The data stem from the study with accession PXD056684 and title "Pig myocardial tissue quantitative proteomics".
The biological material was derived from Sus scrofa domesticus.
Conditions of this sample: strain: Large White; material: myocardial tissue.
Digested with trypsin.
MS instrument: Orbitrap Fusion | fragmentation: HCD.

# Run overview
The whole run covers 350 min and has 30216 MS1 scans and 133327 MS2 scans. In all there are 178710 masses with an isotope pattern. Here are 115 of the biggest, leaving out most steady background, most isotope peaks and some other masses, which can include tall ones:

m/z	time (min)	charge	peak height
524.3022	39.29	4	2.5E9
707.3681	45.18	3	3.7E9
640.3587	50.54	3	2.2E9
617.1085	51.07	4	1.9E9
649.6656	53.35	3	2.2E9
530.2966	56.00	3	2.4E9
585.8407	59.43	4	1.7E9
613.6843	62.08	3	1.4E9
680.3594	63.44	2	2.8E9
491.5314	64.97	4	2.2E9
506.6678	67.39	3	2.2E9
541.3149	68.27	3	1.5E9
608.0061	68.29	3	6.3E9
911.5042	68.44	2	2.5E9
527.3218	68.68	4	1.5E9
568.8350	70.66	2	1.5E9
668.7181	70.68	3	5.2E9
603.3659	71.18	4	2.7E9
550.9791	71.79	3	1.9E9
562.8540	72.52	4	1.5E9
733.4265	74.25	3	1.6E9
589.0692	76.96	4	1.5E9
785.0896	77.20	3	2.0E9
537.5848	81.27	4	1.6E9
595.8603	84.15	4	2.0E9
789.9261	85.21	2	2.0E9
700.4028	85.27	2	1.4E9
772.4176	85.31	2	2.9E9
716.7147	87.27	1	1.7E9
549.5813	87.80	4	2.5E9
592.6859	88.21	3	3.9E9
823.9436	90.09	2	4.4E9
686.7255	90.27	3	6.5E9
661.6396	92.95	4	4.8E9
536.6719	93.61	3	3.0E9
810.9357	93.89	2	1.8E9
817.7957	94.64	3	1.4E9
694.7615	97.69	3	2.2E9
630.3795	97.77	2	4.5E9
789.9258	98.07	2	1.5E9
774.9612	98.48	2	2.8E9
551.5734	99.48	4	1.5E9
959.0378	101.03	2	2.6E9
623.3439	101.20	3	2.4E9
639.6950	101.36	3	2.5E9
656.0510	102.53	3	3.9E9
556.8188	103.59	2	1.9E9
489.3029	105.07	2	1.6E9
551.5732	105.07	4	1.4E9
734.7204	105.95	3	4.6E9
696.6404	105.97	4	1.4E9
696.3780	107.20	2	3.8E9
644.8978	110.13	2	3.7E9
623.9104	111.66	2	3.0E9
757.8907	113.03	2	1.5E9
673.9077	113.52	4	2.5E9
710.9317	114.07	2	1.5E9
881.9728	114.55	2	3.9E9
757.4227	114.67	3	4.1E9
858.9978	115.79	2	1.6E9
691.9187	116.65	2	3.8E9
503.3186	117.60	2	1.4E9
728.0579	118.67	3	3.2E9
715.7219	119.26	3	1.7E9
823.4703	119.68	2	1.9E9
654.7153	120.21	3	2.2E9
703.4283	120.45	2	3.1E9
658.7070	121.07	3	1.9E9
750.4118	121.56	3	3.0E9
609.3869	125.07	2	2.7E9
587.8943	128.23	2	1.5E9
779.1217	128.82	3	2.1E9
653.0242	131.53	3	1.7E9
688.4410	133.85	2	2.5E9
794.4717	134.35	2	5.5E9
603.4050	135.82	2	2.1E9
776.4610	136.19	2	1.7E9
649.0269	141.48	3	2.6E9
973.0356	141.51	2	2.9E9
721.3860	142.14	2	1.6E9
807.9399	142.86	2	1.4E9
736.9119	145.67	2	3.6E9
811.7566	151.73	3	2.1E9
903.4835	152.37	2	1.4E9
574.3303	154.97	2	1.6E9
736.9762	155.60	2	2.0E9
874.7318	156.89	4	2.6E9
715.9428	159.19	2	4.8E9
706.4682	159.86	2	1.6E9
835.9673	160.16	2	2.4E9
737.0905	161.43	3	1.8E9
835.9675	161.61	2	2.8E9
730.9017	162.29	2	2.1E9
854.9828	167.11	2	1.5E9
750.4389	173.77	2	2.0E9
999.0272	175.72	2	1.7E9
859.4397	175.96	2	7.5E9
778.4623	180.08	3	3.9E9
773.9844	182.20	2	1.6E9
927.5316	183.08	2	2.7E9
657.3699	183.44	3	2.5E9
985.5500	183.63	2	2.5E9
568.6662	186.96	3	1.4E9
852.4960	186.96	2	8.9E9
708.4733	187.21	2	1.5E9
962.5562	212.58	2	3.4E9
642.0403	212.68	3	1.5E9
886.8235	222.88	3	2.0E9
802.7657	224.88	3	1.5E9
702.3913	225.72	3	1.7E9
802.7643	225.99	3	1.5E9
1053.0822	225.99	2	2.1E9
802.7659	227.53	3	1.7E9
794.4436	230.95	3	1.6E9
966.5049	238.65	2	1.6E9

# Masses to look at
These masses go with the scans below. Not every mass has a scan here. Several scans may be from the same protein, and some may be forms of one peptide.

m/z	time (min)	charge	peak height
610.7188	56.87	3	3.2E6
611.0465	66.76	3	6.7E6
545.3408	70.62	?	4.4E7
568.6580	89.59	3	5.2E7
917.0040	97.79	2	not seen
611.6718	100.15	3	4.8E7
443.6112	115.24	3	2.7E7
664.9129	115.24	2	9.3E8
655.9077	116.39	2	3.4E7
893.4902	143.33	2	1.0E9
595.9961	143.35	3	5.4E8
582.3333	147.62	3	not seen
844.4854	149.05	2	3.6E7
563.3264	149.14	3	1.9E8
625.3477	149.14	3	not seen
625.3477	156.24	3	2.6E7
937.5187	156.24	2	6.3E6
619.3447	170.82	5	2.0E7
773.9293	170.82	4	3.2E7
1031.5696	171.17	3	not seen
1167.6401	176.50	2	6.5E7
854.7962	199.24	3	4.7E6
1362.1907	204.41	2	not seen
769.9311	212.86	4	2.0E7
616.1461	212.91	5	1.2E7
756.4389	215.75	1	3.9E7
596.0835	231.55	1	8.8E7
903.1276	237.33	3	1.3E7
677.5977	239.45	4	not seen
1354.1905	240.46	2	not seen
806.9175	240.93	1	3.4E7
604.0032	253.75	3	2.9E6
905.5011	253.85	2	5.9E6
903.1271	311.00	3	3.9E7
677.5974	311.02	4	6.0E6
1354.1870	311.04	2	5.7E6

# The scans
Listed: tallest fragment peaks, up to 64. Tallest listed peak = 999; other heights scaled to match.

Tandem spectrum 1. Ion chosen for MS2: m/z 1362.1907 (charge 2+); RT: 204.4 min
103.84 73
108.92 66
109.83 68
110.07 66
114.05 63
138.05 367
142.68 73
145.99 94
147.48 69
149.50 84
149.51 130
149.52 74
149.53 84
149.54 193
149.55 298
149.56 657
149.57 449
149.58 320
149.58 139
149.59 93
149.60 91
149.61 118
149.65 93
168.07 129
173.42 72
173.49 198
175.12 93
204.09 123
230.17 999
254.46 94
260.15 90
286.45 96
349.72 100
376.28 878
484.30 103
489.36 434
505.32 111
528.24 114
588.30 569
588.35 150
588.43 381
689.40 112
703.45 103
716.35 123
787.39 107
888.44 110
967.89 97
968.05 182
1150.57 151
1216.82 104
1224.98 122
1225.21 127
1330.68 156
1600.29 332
What each peak is: 230.17 [intact tag], 376.28 [y1+], 588.30 [b3+], 1150.57 [b9+], 588.35 [y3-CH4SO+], 716.35 [b5+], 689.40 [y4-CH4SO+], 505.32 [y2+], 888.44 [b7+], 787.39 [b6+]
Match: [+229.1629]-WGDAGATYVVESTGVFTTM[+15.9949]EK[+229.1629]
Confidence in the match: 90%
Source protein: Glyceraldehyde-3-phosphate dehydrogenase (GAPDH, P00355)

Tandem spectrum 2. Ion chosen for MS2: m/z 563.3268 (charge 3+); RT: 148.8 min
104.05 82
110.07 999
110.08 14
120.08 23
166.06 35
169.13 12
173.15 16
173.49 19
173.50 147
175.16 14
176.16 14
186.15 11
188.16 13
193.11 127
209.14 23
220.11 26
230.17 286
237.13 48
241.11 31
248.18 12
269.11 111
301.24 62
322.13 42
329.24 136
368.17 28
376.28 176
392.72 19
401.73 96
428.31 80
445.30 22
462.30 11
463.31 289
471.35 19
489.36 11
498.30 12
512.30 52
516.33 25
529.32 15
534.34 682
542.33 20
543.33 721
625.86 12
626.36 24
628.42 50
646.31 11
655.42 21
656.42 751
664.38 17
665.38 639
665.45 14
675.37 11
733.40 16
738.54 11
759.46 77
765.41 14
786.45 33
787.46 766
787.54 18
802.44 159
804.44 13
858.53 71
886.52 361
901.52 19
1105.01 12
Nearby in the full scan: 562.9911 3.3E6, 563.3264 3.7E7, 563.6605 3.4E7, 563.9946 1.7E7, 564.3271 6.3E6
What each peak is: 110.07 [imm H], 787.46 [b5+], 656.42 [b4+], 543.33 [b3+], 534.34 [y3+], 665.38 [y4+], 886.52 [b6+], 463.31 [y2+], 230.17 [intact tag], 376.28 [y1+], 802.44 [y5+], 329.24 [b1+], 269.11 [int(HM)], 401.73 [y5++], 104.05 [imm M], 428.31 [b2+], 759.46 [a5+], 858.53 [a6+], 301.24 [a1+], 512.30 [b7++], 628.42 [a4+], 237.13 [int(VH)], 241.11 [int(HM-CO)], 368.17 [int(MVH)], 516.33 [y3-H2O+], 209.14 [int(VH-CO)], 445.30 [y2-H2O+], 392.72 [y5-H2O++], 901.52 [y6+]
Match: [+229.1629]-VVDLMVHMASK[+229.1629]
Confidence in the match: 99%
Source protein: Glyceraldehyde-3-phosphate dehydrogenase (GAPDH, P00355)

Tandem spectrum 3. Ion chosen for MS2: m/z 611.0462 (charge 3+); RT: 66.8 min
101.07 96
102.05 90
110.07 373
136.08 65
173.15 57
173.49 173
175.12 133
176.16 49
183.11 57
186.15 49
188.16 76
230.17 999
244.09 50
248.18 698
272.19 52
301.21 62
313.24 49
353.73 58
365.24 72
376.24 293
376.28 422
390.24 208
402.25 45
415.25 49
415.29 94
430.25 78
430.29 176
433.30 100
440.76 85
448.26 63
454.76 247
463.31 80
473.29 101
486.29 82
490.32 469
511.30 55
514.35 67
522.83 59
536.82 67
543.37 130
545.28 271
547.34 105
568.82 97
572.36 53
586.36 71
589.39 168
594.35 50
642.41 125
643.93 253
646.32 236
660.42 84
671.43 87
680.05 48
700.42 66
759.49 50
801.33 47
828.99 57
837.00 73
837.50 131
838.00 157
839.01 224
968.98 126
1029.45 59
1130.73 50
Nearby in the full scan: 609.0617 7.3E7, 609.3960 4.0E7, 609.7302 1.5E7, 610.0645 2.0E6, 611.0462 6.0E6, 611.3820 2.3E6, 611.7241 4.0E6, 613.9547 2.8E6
What each peak is: 230.17 [intact tag], 376.28 [y1+], 545.28 [b3+], 643.93 [y8++], 642.41 [y4-H2O+], 547.34 [y3+], 433.30 [y2+], 415.29 [y2-H2O+], 102.05 [imm E], 660.42 [y4+], 430.25 [b2+], 586.36 [b7++], 536.82 [b6++], 301.21 [b1+], 759.49 [y5+], 402.25 [a2+]
Match: [+229.1629]-AEN[+0.9840]GK[+229.1629]LVINGK[+229.1629]
Confidence in the match: 99%
Source protein: Glyceraldehyde-3-phosphate dehydrogenase (GAPDH, P00355)

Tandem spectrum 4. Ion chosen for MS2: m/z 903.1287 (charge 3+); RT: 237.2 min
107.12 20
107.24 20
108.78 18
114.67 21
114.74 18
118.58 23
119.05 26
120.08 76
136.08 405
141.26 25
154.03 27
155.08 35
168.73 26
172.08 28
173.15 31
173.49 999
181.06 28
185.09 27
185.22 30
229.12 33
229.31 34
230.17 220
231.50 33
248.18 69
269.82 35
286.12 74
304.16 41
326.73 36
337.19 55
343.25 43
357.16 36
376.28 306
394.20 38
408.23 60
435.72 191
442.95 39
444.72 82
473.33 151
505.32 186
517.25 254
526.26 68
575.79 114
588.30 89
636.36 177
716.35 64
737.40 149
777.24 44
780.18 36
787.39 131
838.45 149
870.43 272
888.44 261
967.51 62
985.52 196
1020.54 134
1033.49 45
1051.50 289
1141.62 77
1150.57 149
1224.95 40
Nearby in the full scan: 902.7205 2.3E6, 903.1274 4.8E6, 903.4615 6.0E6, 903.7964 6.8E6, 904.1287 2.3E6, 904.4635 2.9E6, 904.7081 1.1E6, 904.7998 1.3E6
Against scan 1, the neutral mass is about 16.00 Da lighter. Shared peaks include that scan's b3+, b5+, b6+, b7+, b9+, y1+ and y2+.
What each peak is: 136.08 [imm Y], 376.28 [y1+], 1051.50 [b8+], 870.43 [b7-H2O+], 888.44 [b7+], 230.17 [intact tag], 985.52 [y6+], 505.32 [y2+], 636.36 [y3+], 1150.57 [b9+], 838.45 [y5+], 737.40 [y4+], 787.39 [b6+], 588.30 [b3+], 120.08 [imm F], 716.35 [b5+], 967.51 [y6-H2O+], 1033.49 [b8-H2O+], 304.16 [int(GVF)], 229.12 [int(VE)]
Match: [+229.1629]-WGDAGATYVVESTGVFTTMEK[+229.1629]
Confidence in the match: 99%
Source protein: Glyceraldehyde-3-phosphate dehydrogenase (GAPDH, P00355)

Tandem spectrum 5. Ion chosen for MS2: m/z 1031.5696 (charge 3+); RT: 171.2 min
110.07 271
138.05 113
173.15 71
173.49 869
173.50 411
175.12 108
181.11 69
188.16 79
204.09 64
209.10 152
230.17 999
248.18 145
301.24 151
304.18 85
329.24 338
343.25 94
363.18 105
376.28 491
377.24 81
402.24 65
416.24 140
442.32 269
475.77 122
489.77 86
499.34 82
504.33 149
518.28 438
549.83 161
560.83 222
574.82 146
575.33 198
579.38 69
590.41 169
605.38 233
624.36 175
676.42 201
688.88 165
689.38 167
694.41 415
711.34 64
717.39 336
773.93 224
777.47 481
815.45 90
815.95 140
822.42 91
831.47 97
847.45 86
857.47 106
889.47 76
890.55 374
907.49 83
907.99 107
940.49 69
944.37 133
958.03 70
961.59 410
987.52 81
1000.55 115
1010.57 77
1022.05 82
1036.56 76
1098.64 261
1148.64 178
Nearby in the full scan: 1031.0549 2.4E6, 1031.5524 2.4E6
What each peak is: 230.17 [intact tag], 376.28 [y1+], 777.47 [y5+], 518.28 [b7++], 694.41 [b4+], 961.59 [y7+], 890.55 [y6+], 329.24 [b1+], 717.39 [b11++], 110.07 [imm H], 442.32 [b2+], 1098.64 [y8+], 605.38 [y3+], 773.93 [b12++], 676.42 [y4+], 575.33 [b8++ isotope], 1148.64 [b8+], 624.36 [b9++], 689.38 [b10++ isotope], 688.88 [b10++], 549.83 [y8++], 209.10 [int(HA)], 301.24 [a1+], 504.33 [y2+], 574.82 [b8++], 416.24 [b5++], 831.47 [b5+], 489.77 [b6++], 847.45 [b13++], 579.38 [b3+], 181.11 [int(HA-CO)]
Match: [+229.1629]-VIHDHFGIVEGLM[+15.9949]TTVHAITATQK[+229.1629]
Confidence in the match: 99%
Source protein: Glyceraldehyde-3-phosphate dehydrogenase (GAPDH, P00355)

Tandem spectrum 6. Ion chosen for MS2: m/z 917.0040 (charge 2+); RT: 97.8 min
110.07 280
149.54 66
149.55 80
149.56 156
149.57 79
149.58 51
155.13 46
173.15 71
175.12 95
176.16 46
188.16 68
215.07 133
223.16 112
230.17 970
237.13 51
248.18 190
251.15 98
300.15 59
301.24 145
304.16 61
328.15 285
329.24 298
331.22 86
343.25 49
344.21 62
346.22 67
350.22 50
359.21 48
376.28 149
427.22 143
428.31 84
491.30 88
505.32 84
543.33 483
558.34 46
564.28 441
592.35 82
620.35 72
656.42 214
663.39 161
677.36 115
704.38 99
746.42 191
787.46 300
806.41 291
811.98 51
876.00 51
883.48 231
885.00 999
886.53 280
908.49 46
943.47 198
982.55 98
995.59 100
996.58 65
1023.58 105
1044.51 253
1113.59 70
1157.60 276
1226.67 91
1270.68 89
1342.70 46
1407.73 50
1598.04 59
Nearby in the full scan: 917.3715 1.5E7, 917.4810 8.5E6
Against scan 2, the neutral mass is about 145.03 Da heavier. Recurring here: scan 2's b1+, b2+, b3+, b4+, b5+ and b6+.
What each peak is: 885.00 [prec-CH4SO++], 230.17 [intact tag], 543.33 [b3+], 787.46 [b5+], 329.24 [b1+], 110.07 [imm H], 886.53 [b6+], 883.48 [y6-CH4SO+], 656.42 [b4+], 746.42 [y5-CH4SO+], 663.39 [y4+], 301.24 [a1+], 1023.58 [b7+], 995.59 [a7+], 982.55 [y7-CH4SO+], 1226.67 [y9-CH4SO+], 428.31 [b2+], 505.32 [y2+], 592.35 [y3+], 1113.59 [y8-CH4SO+], 908.49 [prec-NH3++]
Match: [+229.1629]-VVDLMVHM[+15.9949]ASK[+229.1629]E
Confidence in the match: 99%
Source protein: Glyceraldehyde-3-phosphate dehydrogenase (GAPDH, P00355)

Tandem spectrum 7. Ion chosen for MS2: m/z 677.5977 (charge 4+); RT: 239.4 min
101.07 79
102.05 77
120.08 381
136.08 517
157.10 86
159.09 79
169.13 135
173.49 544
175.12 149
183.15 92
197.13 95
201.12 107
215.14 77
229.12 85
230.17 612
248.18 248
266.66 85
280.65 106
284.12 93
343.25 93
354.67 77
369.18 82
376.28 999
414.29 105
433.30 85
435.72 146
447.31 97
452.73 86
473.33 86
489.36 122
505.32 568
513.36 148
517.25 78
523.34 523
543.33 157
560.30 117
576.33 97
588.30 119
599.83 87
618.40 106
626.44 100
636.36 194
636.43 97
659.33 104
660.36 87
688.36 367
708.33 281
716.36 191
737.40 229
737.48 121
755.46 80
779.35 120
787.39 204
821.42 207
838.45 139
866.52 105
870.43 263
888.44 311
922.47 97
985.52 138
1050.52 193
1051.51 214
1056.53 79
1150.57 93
The same neutral mass as scan 4, in a different charge state, but 2 min later. The peaks in common include that scan's b8+, b9+, y1+, y2+, y3+, y4+, y5+ and y6+.
What each peak is: 376.28 [y1+], 230.17 [intact tag], 505.32 [y2+], 136.08 [imm Y], 120.08 [imm F], 688.36 [a5+], 888.44 [b7+], 870.43 [b7-H2O+], 737.40 [y4+], 1051.51 [b8+], 787.39 [b6+], 636.36 [y3+], 716.36 [b5+], 838.45 [y5+], 985.52 [y6+], 588.30 [b3+], 560.30 [a3+], 201.12 [int(VE-CO)], 659.33 [b4+], 1150.57 [b9+], 157.10 [int(GV)], 229.12 [int(VE)], 159.09 [imm W], 102.05 [imm E]
Match: [+229.1629]-WGDAGATYVVESTGVFTTMEK[+229.1629]
Confidence in the match: 99%
Source protein: Glyceraldehyde-3-phosphate dehydrogenase (GAPDH, P00355)

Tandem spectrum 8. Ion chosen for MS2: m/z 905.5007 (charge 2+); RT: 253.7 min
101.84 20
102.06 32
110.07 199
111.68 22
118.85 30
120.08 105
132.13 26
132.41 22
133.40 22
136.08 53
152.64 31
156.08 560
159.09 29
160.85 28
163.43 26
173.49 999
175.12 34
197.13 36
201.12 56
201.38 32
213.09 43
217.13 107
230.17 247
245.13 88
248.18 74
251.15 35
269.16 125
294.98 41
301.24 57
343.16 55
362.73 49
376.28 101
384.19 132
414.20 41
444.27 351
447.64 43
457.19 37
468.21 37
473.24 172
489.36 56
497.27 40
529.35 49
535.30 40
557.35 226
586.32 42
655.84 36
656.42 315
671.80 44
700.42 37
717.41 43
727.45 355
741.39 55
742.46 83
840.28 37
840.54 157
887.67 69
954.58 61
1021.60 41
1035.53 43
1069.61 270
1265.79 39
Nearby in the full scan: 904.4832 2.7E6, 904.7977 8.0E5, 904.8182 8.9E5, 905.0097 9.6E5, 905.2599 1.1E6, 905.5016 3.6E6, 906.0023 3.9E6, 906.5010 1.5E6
What each peak is: 156.08 [y1+], 727.45 [b5+], 444.27 [b2+], 656.42 [b4+], 1069.61 [b8+], 230.17 [intact tag], 557.35 [b3+], 110.07 [imm H], 473.24 [int(DPFI)], 840.54 [b6+], 384.19 [y3+], 269.16 [y2+], 217.13 [int(PF-CO)], 120.08 [imm F], 245.13 [int(PF)], 954.58 [b7+], 301.24 [a1+], 741.39 [y6+], 343.16 [int(IND)], 529.35 [a3+], 213.09 [int(DP)], 586.32 [int(PFIDL)], 414.20 [int(AIND)], 497.27 [y4+], 251.15 [y2-H2O+]
Match: [+229.1629]-VDIVAINDPFIDLH
Confidence in the match: 99%
Source protein: Glyceraldehyde-3-phosphate dehydrogenase (GAPDH, P00355)

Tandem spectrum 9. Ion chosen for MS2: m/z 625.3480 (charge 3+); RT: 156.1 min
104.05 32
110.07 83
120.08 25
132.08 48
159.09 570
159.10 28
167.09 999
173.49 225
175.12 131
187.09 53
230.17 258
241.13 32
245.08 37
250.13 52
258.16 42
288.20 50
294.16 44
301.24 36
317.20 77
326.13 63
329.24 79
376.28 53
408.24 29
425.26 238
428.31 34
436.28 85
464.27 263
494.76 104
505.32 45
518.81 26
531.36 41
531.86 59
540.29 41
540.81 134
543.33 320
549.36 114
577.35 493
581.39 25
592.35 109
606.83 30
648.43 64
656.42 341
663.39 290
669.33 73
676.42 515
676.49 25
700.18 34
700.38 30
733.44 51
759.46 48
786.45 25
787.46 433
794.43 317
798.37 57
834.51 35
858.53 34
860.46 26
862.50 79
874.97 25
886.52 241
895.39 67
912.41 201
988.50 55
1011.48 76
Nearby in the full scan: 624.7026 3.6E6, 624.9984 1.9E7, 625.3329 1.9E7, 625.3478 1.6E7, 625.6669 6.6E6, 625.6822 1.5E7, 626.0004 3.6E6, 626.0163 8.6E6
Relative to scan 6, the neutral mass is about 41.03 Da heavier. The peaks in common include that scan's b2+, b3+, b4+, b5+, b6+, y2+, y3+ and y4+.
What each peak is: 787.46 [b5+], 656.42 [b4+], 543.33 [b3+], 794.43 [y5+], 663.39 [y4+], 230.17 [intact tag], 886.52 [b6+], 540.81 [b7++], 592.35 [y3+], 494.76 [y6++], 110.07 [imm H], 329.24 [b1+], 988.50 [y6+], 759.46 [a5+], 505.32 [y2+], 301.24 [a1+], 428.31 [b2+], 858.53 [a6+], 104.05 [imm M]
Match: [+229.1629]-VVDLMVH[+57.0215]MASK[+229.1629]E
Confidence in the match: 90%
Source protein: Glyceraldehyde-3-phosphate dehydrogenase (GAPDH, P00355)

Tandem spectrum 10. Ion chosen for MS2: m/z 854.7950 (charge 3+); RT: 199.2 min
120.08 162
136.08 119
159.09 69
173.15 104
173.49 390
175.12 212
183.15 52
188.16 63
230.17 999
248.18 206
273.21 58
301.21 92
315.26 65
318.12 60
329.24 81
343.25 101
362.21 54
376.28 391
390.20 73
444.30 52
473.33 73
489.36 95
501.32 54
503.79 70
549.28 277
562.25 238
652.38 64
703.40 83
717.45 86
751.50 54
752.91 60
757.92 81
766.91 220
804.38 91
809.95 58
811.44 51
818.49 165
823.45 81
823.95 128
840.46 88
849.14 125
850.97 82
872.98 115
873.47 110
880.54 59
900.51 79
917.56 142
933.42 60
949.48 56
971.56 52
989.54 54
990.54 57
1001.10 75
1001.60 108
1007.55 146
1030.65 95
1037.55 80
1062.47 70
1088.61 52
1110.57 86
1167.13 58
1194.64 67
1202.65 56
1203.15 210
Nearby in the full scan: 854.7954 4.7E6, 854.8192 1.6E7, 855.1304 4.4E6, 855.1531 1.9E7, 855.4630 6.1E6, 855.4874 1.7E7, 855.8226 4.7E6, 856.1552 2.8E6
What each peak is: 230.17 [intact tag], 549.28 [y4+], 175.12 [y1+], 120.08 [imm F], 1007.55 [b17++], 343.25 [b1+], 1110.57 [y20++], 703.40 [b5+], 850.97 [b14++], 757.92 [b12++], 900.51 [b15++], 473.33 [a3+], 503.79 [b7++], 1194.64 [b20++], 315.26 [a1+], 652.38 [b10++], 318.12 [y2-NH3+], 949.48 [y8+], 501.32 [b3+], 989.54 [b7-NH3+], 444.30 [b2+], 1088.61 [b8-NH3+]
Match: [+229.1629]-LTGMAFRVPTPNVSVVDLTC[+57.0215]R
Confidence in the match: 99%
Source protein: Glyceraldehyde-3-phosphate dehydrogenase (GAPDH, P00355)
Another precursor seems to contribute: [+229.1629]-C[+57.0215]GDLEEELK[+229.1629]IVTNNLK[+229.1629] (3+, m/z 854.82): 376.28 [y1+], 489.36 [y2+], 562.25 [b3+], 717.45 [y4+], 804.38 [b5+], 818.49 [y5+], 917.56 [y6+], 933.42 [b6+], 1030.65 [y7+], 1062.47 [b7+]

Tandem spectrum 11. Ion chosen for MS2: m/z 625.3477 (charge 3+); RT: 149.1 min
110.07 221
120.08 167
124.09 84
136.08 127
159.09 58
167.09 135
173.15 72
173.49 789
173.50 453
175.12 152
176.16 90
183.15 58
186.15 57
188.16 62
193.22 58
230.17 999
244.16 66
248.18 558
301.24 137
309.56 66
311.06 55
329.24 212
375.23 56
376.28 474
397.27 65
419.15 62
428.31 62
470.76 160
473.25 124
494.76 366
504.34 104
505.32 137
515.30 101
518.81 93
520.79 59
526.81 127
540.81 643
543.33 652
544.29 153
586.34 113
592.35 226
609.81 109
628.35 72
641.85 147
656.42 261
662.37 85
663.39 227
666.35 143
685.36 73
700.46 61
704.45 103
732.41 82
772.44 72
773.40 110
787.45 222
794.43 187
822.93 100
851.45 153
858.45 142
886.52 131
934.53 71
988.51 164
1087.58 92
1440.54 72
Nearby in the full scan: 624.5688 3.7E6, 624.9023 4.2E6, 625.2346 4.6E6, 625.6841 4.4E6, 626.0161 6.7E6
The same precursor as scan 9, but 7 min earlier. Shared peaks include scan 9's b6+, b7++, y2+, y3+, y4+, y5+, y6+ and y6++.
What each peak is: 230.17 [intact tag], 543.33 [b3+], 540.81 [b7++], 494.76 [y6++], 656.42 [b4+], 663.39 [y4+], 592.35 [y3+], 787.45 [b5+], 110.07 [imm H], 329.24 [b1+], 794.43 [y5+], 988.51 [y6+], 544.29 [y7++], 641.85 [b9++], 666.35 [y9++], 505.32 [y2+], 301.24 [a1+], 886.52 [b6+], 773.40 [y11++], 609.81 [y8++], 1087.58 [y7+], 685.36 [b10++], 244.16 [y2-H2O++], 428.31 [b2+]
Match: [+229.1629]-VVDLMVH[+57.0215]MASK[+229.1629]E
Confidence in the match: 90%
Source protein: Glyceraldehyde-3-phosphate dehydrogenase (GAPDH, P00355)

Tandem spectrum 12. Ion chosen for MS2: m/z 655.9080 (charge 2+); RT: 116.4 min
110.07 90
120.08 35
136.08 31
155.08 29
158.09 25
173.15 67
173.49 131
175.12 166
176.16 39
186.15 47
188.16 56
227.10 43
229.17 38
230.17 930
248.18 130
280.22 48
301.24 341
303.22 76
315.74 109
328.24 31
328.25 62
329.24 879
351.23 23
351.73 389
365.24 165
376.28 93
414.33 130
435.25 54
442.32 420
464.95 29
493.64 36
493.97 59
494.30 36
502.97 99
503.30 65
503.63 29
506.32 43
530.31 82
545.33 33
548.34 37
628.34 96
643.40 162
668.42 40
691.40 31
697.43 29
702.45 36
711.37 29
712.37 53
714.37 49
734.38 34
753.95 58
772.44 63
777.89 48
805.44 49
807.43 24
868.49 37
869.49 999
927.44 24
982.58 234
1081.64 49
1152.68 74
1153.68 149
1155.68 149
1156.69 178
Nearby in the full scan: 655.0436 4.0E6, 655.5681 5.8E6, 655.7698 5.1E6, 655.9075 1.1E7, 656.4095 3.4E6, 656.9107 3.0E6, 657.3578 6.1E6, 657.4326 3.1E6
What each peak is: 869.49 [y6+], 230.17 [intact tag], 329.24 [b1+], 442.32 [b2+], 301.24 [a1+], 982.58 [y7+], 643.40 [y4+], 414.33 [a2+], 376.28 [y1+], 530.31 [y3+], 772.44 [y5+], 435.25 [y6++], 227.10 [int(PE)], 668.42 [b4+]
Match: [+229.1629]-VIPELN[-17.0265]GK[+229.1629]
Confidence in the match: 70%
Source protein: Glyceraldehyde-3-phosphate dehydrogenase (GAPDH, P00355), if the peptide is right

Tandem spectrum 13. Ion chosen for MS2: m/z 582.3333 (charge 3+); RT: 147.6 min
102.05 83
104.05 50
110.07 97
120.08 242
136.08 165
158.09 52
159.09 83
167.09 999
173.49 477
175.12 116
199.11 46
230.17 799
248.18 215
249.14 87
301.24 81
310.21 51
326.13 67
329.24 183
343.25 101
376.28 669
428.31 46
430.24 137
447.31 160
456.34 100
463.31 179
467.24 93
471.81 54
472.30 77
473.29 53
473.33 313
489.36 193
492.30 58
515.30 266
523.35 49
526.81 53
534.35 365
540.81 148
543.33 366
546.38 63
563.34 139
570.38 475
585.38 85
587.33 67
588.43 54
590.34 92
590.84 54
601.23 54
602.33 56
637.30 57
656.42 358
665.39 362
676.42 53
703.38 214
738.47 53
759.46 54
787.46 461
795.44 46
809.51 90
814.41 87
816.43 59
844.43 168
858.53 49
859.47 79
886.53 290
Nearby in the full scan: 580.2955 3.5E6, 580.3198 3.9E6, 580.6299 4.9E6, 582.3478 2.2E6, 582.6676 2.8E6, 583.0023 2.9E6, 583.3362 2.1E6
Compared with scan 2, this peptide measures about 57.02 Da heavier. Recurring here: that scan's b3+, b4+, b5+, b6+, y1+, y2+, y3+ and y4+. Shifted by that mass, divided by the ion's charge: that scan's b7++ to 540.81, y5+ to 859.47, y5++ to 430.24.
What each peak is: 230.17 [intact tag], 376.28 [y1+], 787.46 [b5+], 543.33 [b3+], 534.35 [y3+], 665.39 [y4+], 656.42 [b4+], 886.53 [b6+], 329.24 [b1+], 463.31 [y2+], 540.81 [b7++], 430.24 [y5++], 110.07 [imm H], 301.24 [a1+], 859.47 [y5+], 759.46 [a5+], 104.05 [imm M], 858.53 [a6+], 428.31 [b2+]
Match: [+229.1629]-VVDLMVH[+57.0215]MASK[+229.1629]
Confidence in the match: 90%
Source protein: Glyceraldehyde-3-phosphate dehydrogenase (GAPDH, P00355)

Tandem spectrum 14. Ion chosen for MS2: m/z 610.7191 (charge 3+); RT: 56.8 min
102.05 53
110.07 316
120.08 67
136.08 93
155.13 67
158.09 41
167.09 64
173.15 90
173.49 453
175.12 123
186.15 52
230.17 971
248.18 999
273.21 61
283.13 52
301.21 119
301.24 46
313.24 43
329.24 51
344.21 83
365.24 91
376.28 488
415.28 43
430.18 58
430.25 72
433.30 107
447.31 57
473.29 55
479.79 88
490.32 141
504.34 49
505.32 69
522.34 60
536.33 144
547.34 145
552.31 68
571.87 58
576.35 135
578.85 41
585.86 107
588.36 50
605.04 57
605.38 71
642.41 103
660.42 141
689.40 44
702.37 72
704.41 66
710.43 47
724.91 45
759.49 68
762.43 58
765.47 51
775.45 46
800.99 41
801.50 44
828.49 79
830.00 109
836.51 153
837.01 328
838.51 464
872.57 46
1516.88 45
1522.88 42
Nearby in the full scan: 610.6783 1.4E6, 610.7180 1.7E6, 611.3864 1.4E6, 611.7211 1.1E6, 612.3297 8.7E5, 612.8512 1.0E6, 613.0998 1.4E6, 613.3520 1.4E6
Compared with scan 3, the neutral mass is about 0.98 Da lighter. Recurring here: that scan's b1+, b2+, y1+, y2+, y3+, y4+ and y5+. Moved by the same mass, divided by the ion's charge: that scan's b6++ to 536.33, b7++ to 585.86.
What each peak is: 230.17 [intact tag], 376.28 [y1+], 547.34 [y3+], 536.33 [b6++], 660.42 [y4+], 301.21 [b1+], 433.30 [y2+], 585.86 [b7++], 642.41 [b8++], 479.79 [b5++], 430.25 [b2+], 605.38 [prec-NH3+++ isotope], 759.49 [y5+], 273.21 [a1+], 605.04 [prec-NH3+++], 102.05 [imm E], 765.47 [y10++], 872.57 [y6+]
Match: [+229.1629]-AENGK[+229.1629]LVINGK[+229.1629]
Confidence in the match: 99%
Source protein: Glyceraldehyde-3-phosphate dehydrogenase (GAPDH, P00355)

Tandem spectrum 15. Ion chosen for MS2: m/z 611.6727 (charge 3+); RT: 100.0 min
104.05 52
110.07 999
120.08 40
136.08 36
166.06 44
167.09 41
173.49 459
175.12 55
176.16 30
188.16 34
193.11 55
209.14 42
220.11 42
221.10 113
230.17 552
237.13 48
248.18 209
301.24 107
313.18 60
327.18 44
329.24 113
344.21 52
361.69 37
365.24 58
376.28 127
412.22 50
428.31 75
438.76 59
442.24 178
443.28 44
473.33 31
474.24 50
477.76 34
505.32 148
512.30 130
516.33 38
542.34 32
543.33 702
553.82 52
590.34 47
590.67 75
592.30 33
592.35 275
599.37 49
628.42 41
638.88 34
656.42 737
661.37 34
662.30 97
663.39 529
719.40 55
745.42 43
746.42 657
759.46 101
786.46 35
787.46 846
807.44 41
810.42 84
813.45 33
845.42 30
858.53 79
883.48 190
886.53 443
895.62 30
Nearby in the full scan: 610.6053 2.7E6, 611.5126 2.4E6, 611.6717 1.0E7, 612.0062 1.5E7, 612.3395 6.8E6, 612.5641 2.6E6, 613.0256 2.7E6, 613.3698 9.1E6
Same neutral mass as scan 6, at another charge, but 2 min later. Shared peaks include scan 6's b2+, b3+, b4+, b5+, b6+, y2+, y3+ and y4+.
What each peak is: 110.07 [imm H], 787.46 [b5+], 656.42 [b4+], 543.33 [b3+], 746.42 [y5-CH4SO+], 230.17 [intact tag], 663.39 [y4+], 886.53 [b6+], 592.35 [y3+], 883.48 [y6-CH4SO+], 442.24 [y6-CH4SO++], 505.32 [y2+], 512.30 [b7++], 329.24 [b1+], 301.24 [a1+], 759.46 [a5+], 810.42 [y5+], 858.53 [a6+], 428.31 [b2+], 590.67 [prec-CH4SO+++ isotope], 104.05 [imm M], 474.24 [y6++], 237.13 [int(VH)], 590.34 [prec-CH4SO+++], 209.14 [int(VH-CO)], 628.42 [a4+], 516.33 [int(ASK[+229.1629])]
Match: [+229.1629]-VVDLMVHM[+15.9949]ASK[+229.1629]E
Confidence in the match: 99%
Source protein: Glyceraldehyde-3-phosphate dehydrogenase (GAPDH, P00355)

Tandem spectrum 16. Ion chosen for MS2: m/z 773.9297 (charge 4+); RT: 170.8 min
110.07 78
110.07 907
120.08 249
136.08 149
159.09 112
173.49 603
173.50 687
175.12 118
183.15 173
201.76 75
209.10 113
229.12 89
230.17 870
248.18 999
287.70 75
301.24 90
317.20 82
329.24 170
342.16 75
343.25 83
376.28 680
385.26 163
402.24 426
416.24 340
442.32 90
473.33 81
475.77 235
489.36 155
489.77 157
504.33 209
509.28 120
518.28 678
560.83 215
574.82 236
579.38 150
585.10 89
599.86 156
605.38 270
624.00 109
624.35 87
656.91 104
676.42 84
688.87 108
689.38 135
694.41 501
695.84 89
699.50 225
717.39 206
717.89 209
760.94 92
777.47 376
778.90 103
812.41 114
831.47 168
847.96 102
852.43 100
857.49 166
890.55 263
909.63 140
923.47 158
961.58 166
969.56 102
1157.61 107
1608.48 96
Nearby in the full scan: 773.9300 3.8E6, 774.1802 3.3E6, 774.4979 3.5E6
Same neutral mass as scan 5, in a different charge state and at about the same time. The peaks in common include that scan's b11++, y1+, y2+, y3+, y4+, y5+, y6+ and y7+.
What each peak is: 110.07 [imm H], 230.17 [intact tag], 376.28 [y1+], 518.28 [b7++], 694.41 [b4+], 777.47 [y5+], 416.24 [b5++], 605.38 [y3+], 890.55 [y6+], 120.08 [imm F], 574.82 [b8++], 504.33 [y2+], 717.89 [b11++ isotope], 717.39 [b11++], 329.24 [b1+], 831.47 [b5+], 961.58 [y7+], 489.77 [b6++], 579.38 [b3+], 689.38 [b10++ isotope], 509.28 [b7-H2O++], 209.10 [int(HA)], 688.87 [b10++], 442.32 [b2+], 301.24 [a1+], 229.12 [int(VE)], 624.35 [b9++], 676.42 [y4+], 342.16 [int(HFG)]
Match: [+229.1629]-VIHDHFGIVEGLM[+15.9949]TTVHAITATQK[+229.1629]
Confidence in the match: 99%
Source protein: Glyceraldehyde-3-phosphate dehydrogenase (GAPDH, P00355)

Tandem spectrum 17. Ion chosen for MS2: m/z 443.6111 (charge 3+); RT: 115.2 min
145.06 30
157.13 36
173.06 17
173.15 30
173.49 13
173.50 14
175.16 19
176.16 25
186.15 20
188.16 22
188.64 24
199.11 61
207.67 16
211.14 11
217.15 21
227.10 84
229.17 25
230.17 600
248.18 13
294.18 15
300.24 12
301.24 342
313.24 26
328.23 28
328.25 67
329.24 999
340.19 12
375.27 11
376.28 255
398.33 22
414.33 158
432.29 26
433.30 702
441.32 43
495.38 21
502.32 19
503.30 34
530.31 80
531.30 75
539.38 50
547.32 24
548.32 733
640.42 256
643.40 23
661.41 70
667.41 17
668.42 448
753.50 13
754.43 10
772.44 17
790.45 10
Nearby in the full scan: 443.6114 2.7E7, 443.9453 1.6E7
What each peak is: 329.24 [b1+], 548.32 [y3+], 433.30 [y2+], 230.17 [intact tag], 668.42 [b4+], 301.24 [a1+], 640.42 [a4+], 376.28 [y1+], 414.33 [a2+], 227.10 [int(PE)], 530.31 [y3-H2O+], 531.30 [y3-NH3+], 661.41 [y4+], 199.11 [int(PE-CO)], 539.38 [b3+], 145.06 [int(N[+0.9840]G-CO)], 188.64 [y1++], 643.40 [y4-H2O+], 217.15 [y2++], 173.06 [int(N[+0.9840]G)], 772.44 [y5-H2O+], 340.19 [int(IPE)], 211.14 [int(IP)], 790.45 [y5+]
Match: [+229.1629]-VIPELN[+0.9840]GK[+229.1629]
Confidence in the match: 99%
Source protein: Glyceraldehyde-3-phosphate dehydrogenase (GAPDH, P00355)

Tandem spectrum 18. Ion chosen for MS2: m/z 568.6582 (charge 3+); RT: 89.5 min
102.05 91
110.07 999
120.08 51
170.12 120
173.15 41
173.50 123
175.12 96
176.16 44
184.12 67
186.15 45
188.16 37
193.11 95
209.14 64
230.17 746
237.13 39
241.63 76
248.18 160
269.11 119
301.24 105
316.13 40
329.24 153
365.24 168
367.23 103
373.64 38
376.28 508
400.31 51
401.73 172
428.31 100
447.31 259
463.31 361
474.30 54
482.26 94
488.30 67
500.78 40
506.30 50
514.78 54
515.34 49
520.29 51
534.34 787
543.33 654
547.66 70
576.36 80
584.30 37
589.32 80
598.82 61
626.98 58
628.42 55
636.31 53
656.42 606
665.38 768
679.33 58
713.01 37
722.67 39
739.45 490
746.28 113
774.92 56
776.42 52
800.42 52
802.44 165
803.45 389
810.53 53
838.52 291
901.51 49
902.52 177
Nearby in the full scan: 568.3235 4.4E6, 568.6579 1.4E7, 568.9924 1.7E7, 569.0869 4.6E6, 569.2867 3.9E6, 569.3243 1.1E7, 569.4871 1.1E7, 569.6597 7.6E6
Relative to scan 2, the neutral mass is about 15.99 Da heavier. The peaks in common include scan 2's b4+, y1+, y2+, y3+, y4+, y5+, y5++ and y6+. Moved by the same mass, divided by the ion's charge: that scan's b5+ to 803.45, b6+ to 902.52, b7++ to 520.29.
What each peak is: 110.07 [imm H], 534.34 [y3+], 665.38 [y4+], 230.17 [intact tag], 543.33 [b3+], 656.42 [b4+], 376.28 [y1+], 739.45 [b5-CH4SO+], 803.45 [b5+], 463.31 [y2+], 838.52 [b6-CH4SO+], 902.52 [b6+], 401.73 [y5++], 802.44 [y5+], 329.24 [b1+], 269.11 [int(HM)], 301.24 [a1+], 428.31 [b2+], 209.14 [int(VH-CO)], 628.42 [a4+], 400.31 [a2+], 520.29 [b7++], 901.51 [y6+], 515.34 [a3+], 237.13 [int(VH)]
Match: [+229.1629]-VVDLM[+15.9949]VHMASK[+229.1629]
Confidence in the match: 99%
Source protein: Glyceraldehyde-3-phosphate dehydrogenase (GAPDH, P00355)

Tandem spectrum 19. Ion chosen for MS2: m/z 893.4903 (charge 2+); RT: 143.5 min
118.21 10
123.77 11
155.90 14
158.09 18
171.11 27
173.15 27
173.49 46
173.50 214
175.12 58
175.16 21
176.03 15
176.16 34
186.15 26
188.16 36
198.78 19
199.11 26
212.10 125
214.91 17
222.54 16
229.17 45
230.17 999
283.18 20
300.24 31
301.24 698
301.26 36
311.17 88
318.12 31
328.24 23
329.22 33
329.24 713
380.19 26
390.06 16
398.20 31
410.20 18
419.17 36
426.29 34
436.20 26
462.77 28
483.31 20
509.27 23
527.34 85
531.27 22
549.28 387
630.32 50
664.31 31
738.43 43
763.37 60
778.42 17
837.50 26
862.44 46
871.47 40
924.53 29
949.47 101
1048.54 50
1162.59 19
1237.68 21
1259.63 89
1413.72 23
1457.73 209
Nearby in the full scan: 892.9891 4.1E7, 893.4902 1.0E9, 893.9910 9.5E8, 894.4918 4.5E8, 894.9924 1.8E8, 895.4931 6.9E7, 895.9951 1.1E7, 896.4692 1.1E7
Relative to scan 10, this peptide measures about 776.40 Da lighter. Recurring here: that scan's y1+, y4+ and y8+.
What each peak is: 230.17 [intact tag], 329.24 [b1+], 301.24 [a1+], 549.28 [y4+], 1457.73 [y13+], 212.10 [int(PN)], 949.47 [y8+], 1259.63 [y11+], 311.17 [int(PNV)], 527.34 [b3+], 763.37 [y6+], 175.12 [y1+], 630.32 [y11++], 1048.54 [y9+], 862.44 [y7+], 738.43 [b5+], 419.17 [y3-NH3+], 426.29 [b2+], 664.31 [y5+], 318.12 [y2-NH3+], 398.20 [int(PNVS)], 924.53 [b7+], 171.11 [int(PT-CO)], 199.11 [int(PT)], 837.50 [b6+], 436.20 [y3+], 509.27 [int(PTPNV)], 531.27 [y4-H2O+], 1237.68 [b10+], 1162.59 [y10+], 158.09 [y1-NH3+], 410.20 [int(PTPN)]
Match: [+229.1629]-VPTPNVSVVDLTC[+57.0215]R
Confidence in the match: 99%
Source protein: Glyceraldehyde-3-phosphate dehydrogenase (GAPDH, P00355)

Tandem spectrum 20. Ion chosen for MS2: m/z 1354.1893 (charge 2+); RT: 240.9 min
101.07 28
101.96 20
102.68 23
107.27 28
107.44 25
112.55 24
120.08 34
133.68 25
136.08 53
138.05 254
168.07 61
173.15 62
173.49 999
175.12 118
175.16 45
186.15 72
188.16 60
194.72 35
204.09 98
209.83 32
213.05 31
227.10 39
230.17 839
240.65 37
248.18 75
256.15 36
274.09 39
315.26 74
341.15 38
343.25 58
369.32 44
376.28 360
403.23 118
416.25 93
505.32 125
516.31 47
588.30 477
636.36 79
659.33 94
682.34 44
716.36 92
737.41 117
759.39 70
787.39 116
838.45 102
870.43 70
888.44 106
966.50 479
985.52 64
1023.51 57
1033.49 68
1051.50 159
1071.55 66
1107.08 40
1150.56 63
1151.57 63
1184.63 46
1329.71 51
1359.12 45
The same neutral mass as scan 4, at another charge, but 4 min later. Shared peaks include that scan's b8+, b9+, y1+, y2+, y3+, y4+, y5+ and y6+.
What each peak is: 230.17 [intact tag], 588.30 [b3+], 376.28 [y1+], 1051.50 [b8+], 505.32 [y2+], 737.41 [y4+], 787.39 [b6+], 888.44 [b7+], 838.45 [y5+], 659.33 [b4+], 416.25 [b1+], 716.36 [b5+], 636.36 [y3+], 870.43 [b7-H2O+], 1033.49 [b8-H2O+], 985.52 [y6+], 1151.57 [b9+ isotope], 1150.56 [b9+], 1023.51 [a8+], 136.08 [imm Y], 120.08 [imm F]
Match: [+229.1629]-WGDAGATYVVESTGVFTTMEK[+229.1629]
Confidence in the match: 99%
Source protein: Glyceraldehyde-3-phosphate dehydrogenase (GAPDH, P00355)

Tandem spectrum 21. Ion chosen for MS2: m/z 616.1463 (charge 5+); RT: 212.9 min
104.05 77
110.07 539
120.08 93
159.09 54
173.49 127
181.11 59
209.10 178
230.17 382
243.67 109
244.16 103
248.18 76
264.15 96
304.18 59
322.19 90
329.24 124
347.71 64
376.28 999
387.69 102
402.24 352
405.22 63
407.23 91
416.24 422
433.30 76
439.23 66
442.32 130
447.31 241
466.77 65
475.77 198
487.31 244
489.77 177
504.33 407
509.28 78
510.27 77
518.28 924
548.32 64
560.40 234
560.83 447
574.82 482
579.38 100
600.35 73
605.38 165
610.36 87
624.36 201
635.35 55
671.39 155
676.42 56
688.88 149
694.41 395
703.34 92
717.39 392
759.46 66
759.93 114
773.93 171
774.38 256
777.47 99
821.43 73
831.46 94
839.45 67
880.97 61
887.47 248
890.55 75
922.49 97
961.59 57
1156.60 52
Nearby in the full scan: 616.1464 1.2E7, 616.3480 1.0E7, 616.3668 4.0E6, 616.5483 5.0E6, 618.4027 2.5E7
Against scan 5, this peptide measures about 15.99 Da lighter. Recurring here: scan 5's b12++, y1+, y2+, y3+, y4+, y5+, y6+ and y7+. Shifted by that mass, divided by the ion's charge: that scan's b13++ to 839.45.
What each peak is: 376.28 [y1+], 518.28 [b7++], 110.07 [imm H], 574.82 [b8++], 416.24 [b5++], 504.33 [y2+], 694.41 [b4+], 717.39 [b11++], 230.17 [intact tag], 487.31 [y2-NH3+], 624.36 [b9++], 209.10 [int(HA)], 489.77 [b6++], 773.93 [b12++], 605.38 [y3+], 688.88 [b10++], 442.32 [b2+], 329.24 [b1+], 244.16 [y2-NH3++], 579.38 [b3+], 777.47 [y5+], 831.46 [b5+], 120.08 [imm F], 407.23 [b5-H2O++], 322.19 [int(HAI)], 509.28 [b7-H2O++], 104.05 [imm M], 890.55 [y6+], 839.45 [b13++], 439.23 [int(TTVH)], 759.46 [y5-H2O+], 347.71 [b4++], 880.97 [b14-H2O++], 181.11 [int(HA-CO)], 961.59 [y7+], 676.42 [y4+]
Match: [+229.1629]-VIHDHFGIVEGLMTTVHAITATQK[+229.1629]
Confidence in the match: 99%
Source protein: Glyceraldehyde-3-phosphate dehydrogenase (GAPDH, P00355)

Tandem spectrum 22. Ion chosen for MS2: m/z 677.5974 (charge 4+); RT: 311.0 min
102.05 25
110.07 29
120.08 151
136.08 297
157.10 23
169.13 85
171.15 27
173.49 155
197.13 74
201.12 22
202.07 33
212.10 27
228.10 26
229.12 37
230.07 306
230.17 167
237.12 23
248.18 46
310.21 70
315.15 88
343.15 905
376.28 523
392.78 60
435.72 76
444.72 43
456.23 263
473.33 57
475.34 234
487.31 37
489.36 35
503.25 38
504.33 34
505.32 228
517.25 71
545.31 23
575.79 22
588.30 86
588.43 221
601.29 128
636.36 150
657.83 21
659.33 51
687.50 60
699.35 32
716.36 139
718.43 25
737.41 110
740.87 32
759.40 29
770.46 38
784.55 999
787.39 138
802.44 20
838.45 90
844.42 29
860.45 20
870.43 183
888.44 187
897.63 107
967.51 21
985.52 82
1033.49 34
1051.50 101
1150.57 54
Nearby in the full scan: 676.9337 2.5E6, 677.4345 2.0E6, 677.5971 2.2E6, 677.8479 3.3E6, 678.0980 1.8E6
The same precursor as scan 7, but 72 min later. Shared peaks include that scan's b8+, b9+, y1+, y2+, y3+, y4+, y5+ and y6+.
What each peak is: 376.28 [y1+], 136.08 [imm Y], 505.32 [y2+], 888.44 [b7+], 870.43 [b7-H2O+], 230.17 [intact tag], 120.08 [imm F], 636.36 [y3+], 716.36 [b5+], 787.39 [b6+], 737.41 [y4+], 1051.50 [b8+], 838.45 [y5+], 588.30 [b3+], 985.52 [y6+], 1150.57 [b9+], 659.33 [b4+], 487.31 [y2-H2O+], 1033.49 [b8-H2O+], 759.40 [a6+], 102.05 [imm E], 967.51 [y6-H2O+], 860.45 [a7+]
Match: [+229.1629]-WGDAGATYVVESTGVFTTMEK[+229.1629]
Confidence in the match: 99%
Source protein: Glyceraldehyde-3-phosphate dehydrogenase (GAPDH, P00355)

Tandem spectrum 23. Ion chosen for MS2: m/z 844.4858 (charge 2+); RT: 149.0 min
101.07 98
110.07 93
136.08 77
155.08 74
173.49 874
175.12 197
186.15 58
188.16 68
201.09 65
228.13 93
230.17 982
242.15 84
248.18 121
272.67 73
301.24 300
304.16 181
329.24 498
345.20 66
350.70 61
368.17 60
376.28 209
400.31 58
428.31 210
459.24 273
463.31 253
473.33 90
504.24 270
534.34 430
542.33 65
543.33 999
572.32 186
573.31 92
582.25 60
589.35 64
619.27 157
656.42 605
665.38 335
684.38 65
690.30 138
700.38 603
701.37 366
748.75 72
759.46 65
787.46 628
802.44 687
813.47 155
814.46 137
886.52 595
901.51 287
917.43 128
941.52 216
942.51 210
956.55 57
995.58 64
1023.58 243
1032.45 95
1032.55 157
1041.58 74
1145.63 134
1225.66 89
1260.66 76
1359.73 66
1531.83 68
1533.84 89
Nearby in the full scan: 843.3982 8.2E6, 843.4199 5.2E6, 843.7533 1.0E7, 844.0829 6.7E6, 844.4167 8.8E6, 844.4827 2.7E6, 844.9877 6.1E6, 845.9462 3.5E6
The same neutral mass as scan 2, in a different charge state and at about the same time. Shared peaks include that scan's b5+, b6+, y1+, y2+, y3+, y4+, y5+ and y6+.
What each peak is: 543.33 [b3+], 230.17 [intact tag], 802.44 [y5+], 787.46 [b5+], 656.42 [b4+], 886.52 [b6+], 329.24 [b1+], 534.34 [y3+], 665.38 [y4+], 301.24 [a1+], 901.51 [y6+], 463.31 [y2+], 1023.58 [b7+], 428.31 [b2+], 376.28 [y1+], 1032.55 [y7+], 1145.63 [y8+], 110.07 [imm H], 1225.66 [b9+], 1260.66 [y9+], 1359.73 [y10+], 759.46 [a5+], 368.17 [int(MVH)], 400.31 [a2+]
Match: [+229.1629]-VVDLMVHMASK[+229.1629]
Confidence in the match: 99%
Source protein: Glyceraldehyde-3-phosphate dehydrogenase (GAPDH, P00355)
Another precursor seems to contribute: [+229.1629]-NDLQLQVQAEQDNLADAEER (3+, m/z 843.42): 175.12 [y1+], 304.16 [y2+], 459.24 [b2+], 504.24 [y4+], 572.32 [b3+], 619.27 [y5+], 690.30 [y6+], 700.38 [b4+], 813.47 [b5+], 917.43 [y8+], 941.52 [b6+]

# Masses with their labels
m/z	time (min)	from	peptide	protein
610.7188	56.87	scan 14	[+229.1629]-AENGK[+229.1629]LVINGK[+229.1629]	GAPDH
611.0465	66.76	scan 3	[+229.1629]-AEN[+0.9840]GK[+229.1629]LVINGK[+229.1629]	GAPDH
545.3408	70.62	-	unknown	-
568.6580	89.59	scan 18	[+229.1629]-VVDLM[+15.9949]VHMASK[+229.1629]	GAPDH
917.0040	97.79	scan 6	[+229.1629]-VVDLMVHM[+15.9949]ASK[+229.1629]E	GAPDH
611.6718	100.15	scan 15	[+229.1629]-VVDLMVHM[+15.9949]ASK[+229.1629]E	GAPDH
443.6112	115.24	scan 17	[+229.1629]-VIPELN[+0.9840]GK[+229.1629]	GAPDH
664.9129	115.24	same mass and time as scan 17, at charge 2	[+229.1629]-VIPELN[+0.9840]GK[+229.1629]	GAPDH
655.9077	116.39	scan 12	[+229.1629]-VIPELN[-17.0265]GK[+229.1629] (uncertain)	GAPDH, if the peptide is right
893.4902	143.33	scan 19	[+229.1629]-VPTPNVSVVDLTC[+57.0215]R	GAPDH
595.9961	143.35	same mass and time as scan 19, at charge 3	[+229.1629]-VPTPNVSVVDLTC[+57.0215]R	GAPDH
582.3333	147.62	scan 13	[+229.1629]-VVDLMVH[+57.0215]MASK[+229.1629]	GAPDH
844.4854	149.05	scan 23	[+229.1629]-VVDLMVHMASK[+229.1629]	GAPDH
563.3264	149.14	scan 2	[+229.1629]-VVDLMVHMASK[+229.1629]	GAPDH
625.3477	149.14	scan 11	[+229.1629]-VVDLMVH[+57.0215]MASK[+229.1629]E	GAPDH
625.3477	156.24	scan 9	[+229.1629]-VVDLMVH[+57.0215]MASK[+229.1629]E	GAPDH
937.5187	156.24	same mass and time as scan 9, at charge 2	[+229.1629]-VVDLMVH[+57.0215]MASK[+229.1629]E	GAPDH
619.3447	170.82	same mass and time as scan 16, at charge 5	[+229.1629]-VIHDHFGIVEGLM[+15.9949]TTVHAITATQK[+229.1629]	GAPDH
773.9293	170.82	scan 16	[+229.1629]-VIHDHFGIVEGLM[+15.9949]TTVHAITATQK[+229.1629]	GAPDH
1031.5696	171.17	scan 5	[+229.1629]-VIHDHFGIVEGLM[+15.9949]TTVHAITATQK[+229.1629]	GAPDH
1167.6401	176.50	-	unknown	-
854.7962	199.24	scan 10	[+229.1629]-LTGMAFRVPTPNVSVVDLTC[+57.0215]R	GAPDH
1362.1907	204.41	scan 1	[+229.1629]-WGDAGATYVVESTGVFTTM[+15.9949]EK[+229.1629]	GAPDH
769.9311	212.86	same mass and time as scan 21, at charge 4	[+229.1629]-VIHDHFGIVEGLMTTVHAITATQK[+229.1629]	GAPDH
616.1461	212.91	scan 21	[+229.1629]-VIHDHFGIVEGLMTTVHAITATQK[+229.1629]	GAPDH
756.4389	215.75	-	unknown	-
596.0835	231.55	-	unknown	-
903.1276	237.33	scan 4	[+229.1629]-WGDAGATYVVESTGVFTTMEK[+229.1629]	GAPDH
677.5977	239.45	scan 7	[+229.1629]-WGDAGATYVVESTGVFTTMEK[+229.1629]	GAPDH
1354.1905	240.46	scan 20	[+229.1629]-WGDAGATYVVESTGVFTTMEK[+229.1629]	GAPDH
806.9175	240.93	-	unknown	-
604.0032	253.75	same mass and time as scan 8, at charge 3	[+229.1629]-VDIVAINDPFIDLH	GAPDH
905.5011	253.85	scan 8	[+229.1629]-VDIVAINDPFIDLH	GAPDH
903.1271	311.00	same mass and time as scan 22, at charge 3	[+229.1629]-WGDAGATYVVESTGVFTTMEK[+229.1629]	GAPDH
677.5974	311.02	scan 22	[+229.1629]-WGDAGATYVVESTGVFTTMEK[+229.1629]	GAPDH
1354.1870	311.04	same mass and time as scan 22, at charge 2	[+229.1629]-WGDAGATYVVESTGVFTTMEK[+229.1629]	GAPDH

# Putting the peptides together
- Scans 1, 2, 3, 4, 5, 6, 7, 8, 9, 10, 11, 13, 14, 15, 16, 17, 18, 19, 20, 21, 22 and 23: 9 peptides of Glyceraldehyde-3-phosphate dehydrogenase (GAPDH, P00355). These scans cover residues 26-39, 60-70, 85-105, 161-184, 218-246 and 322-333 of its 333 residues. Scan 12 may belong here too.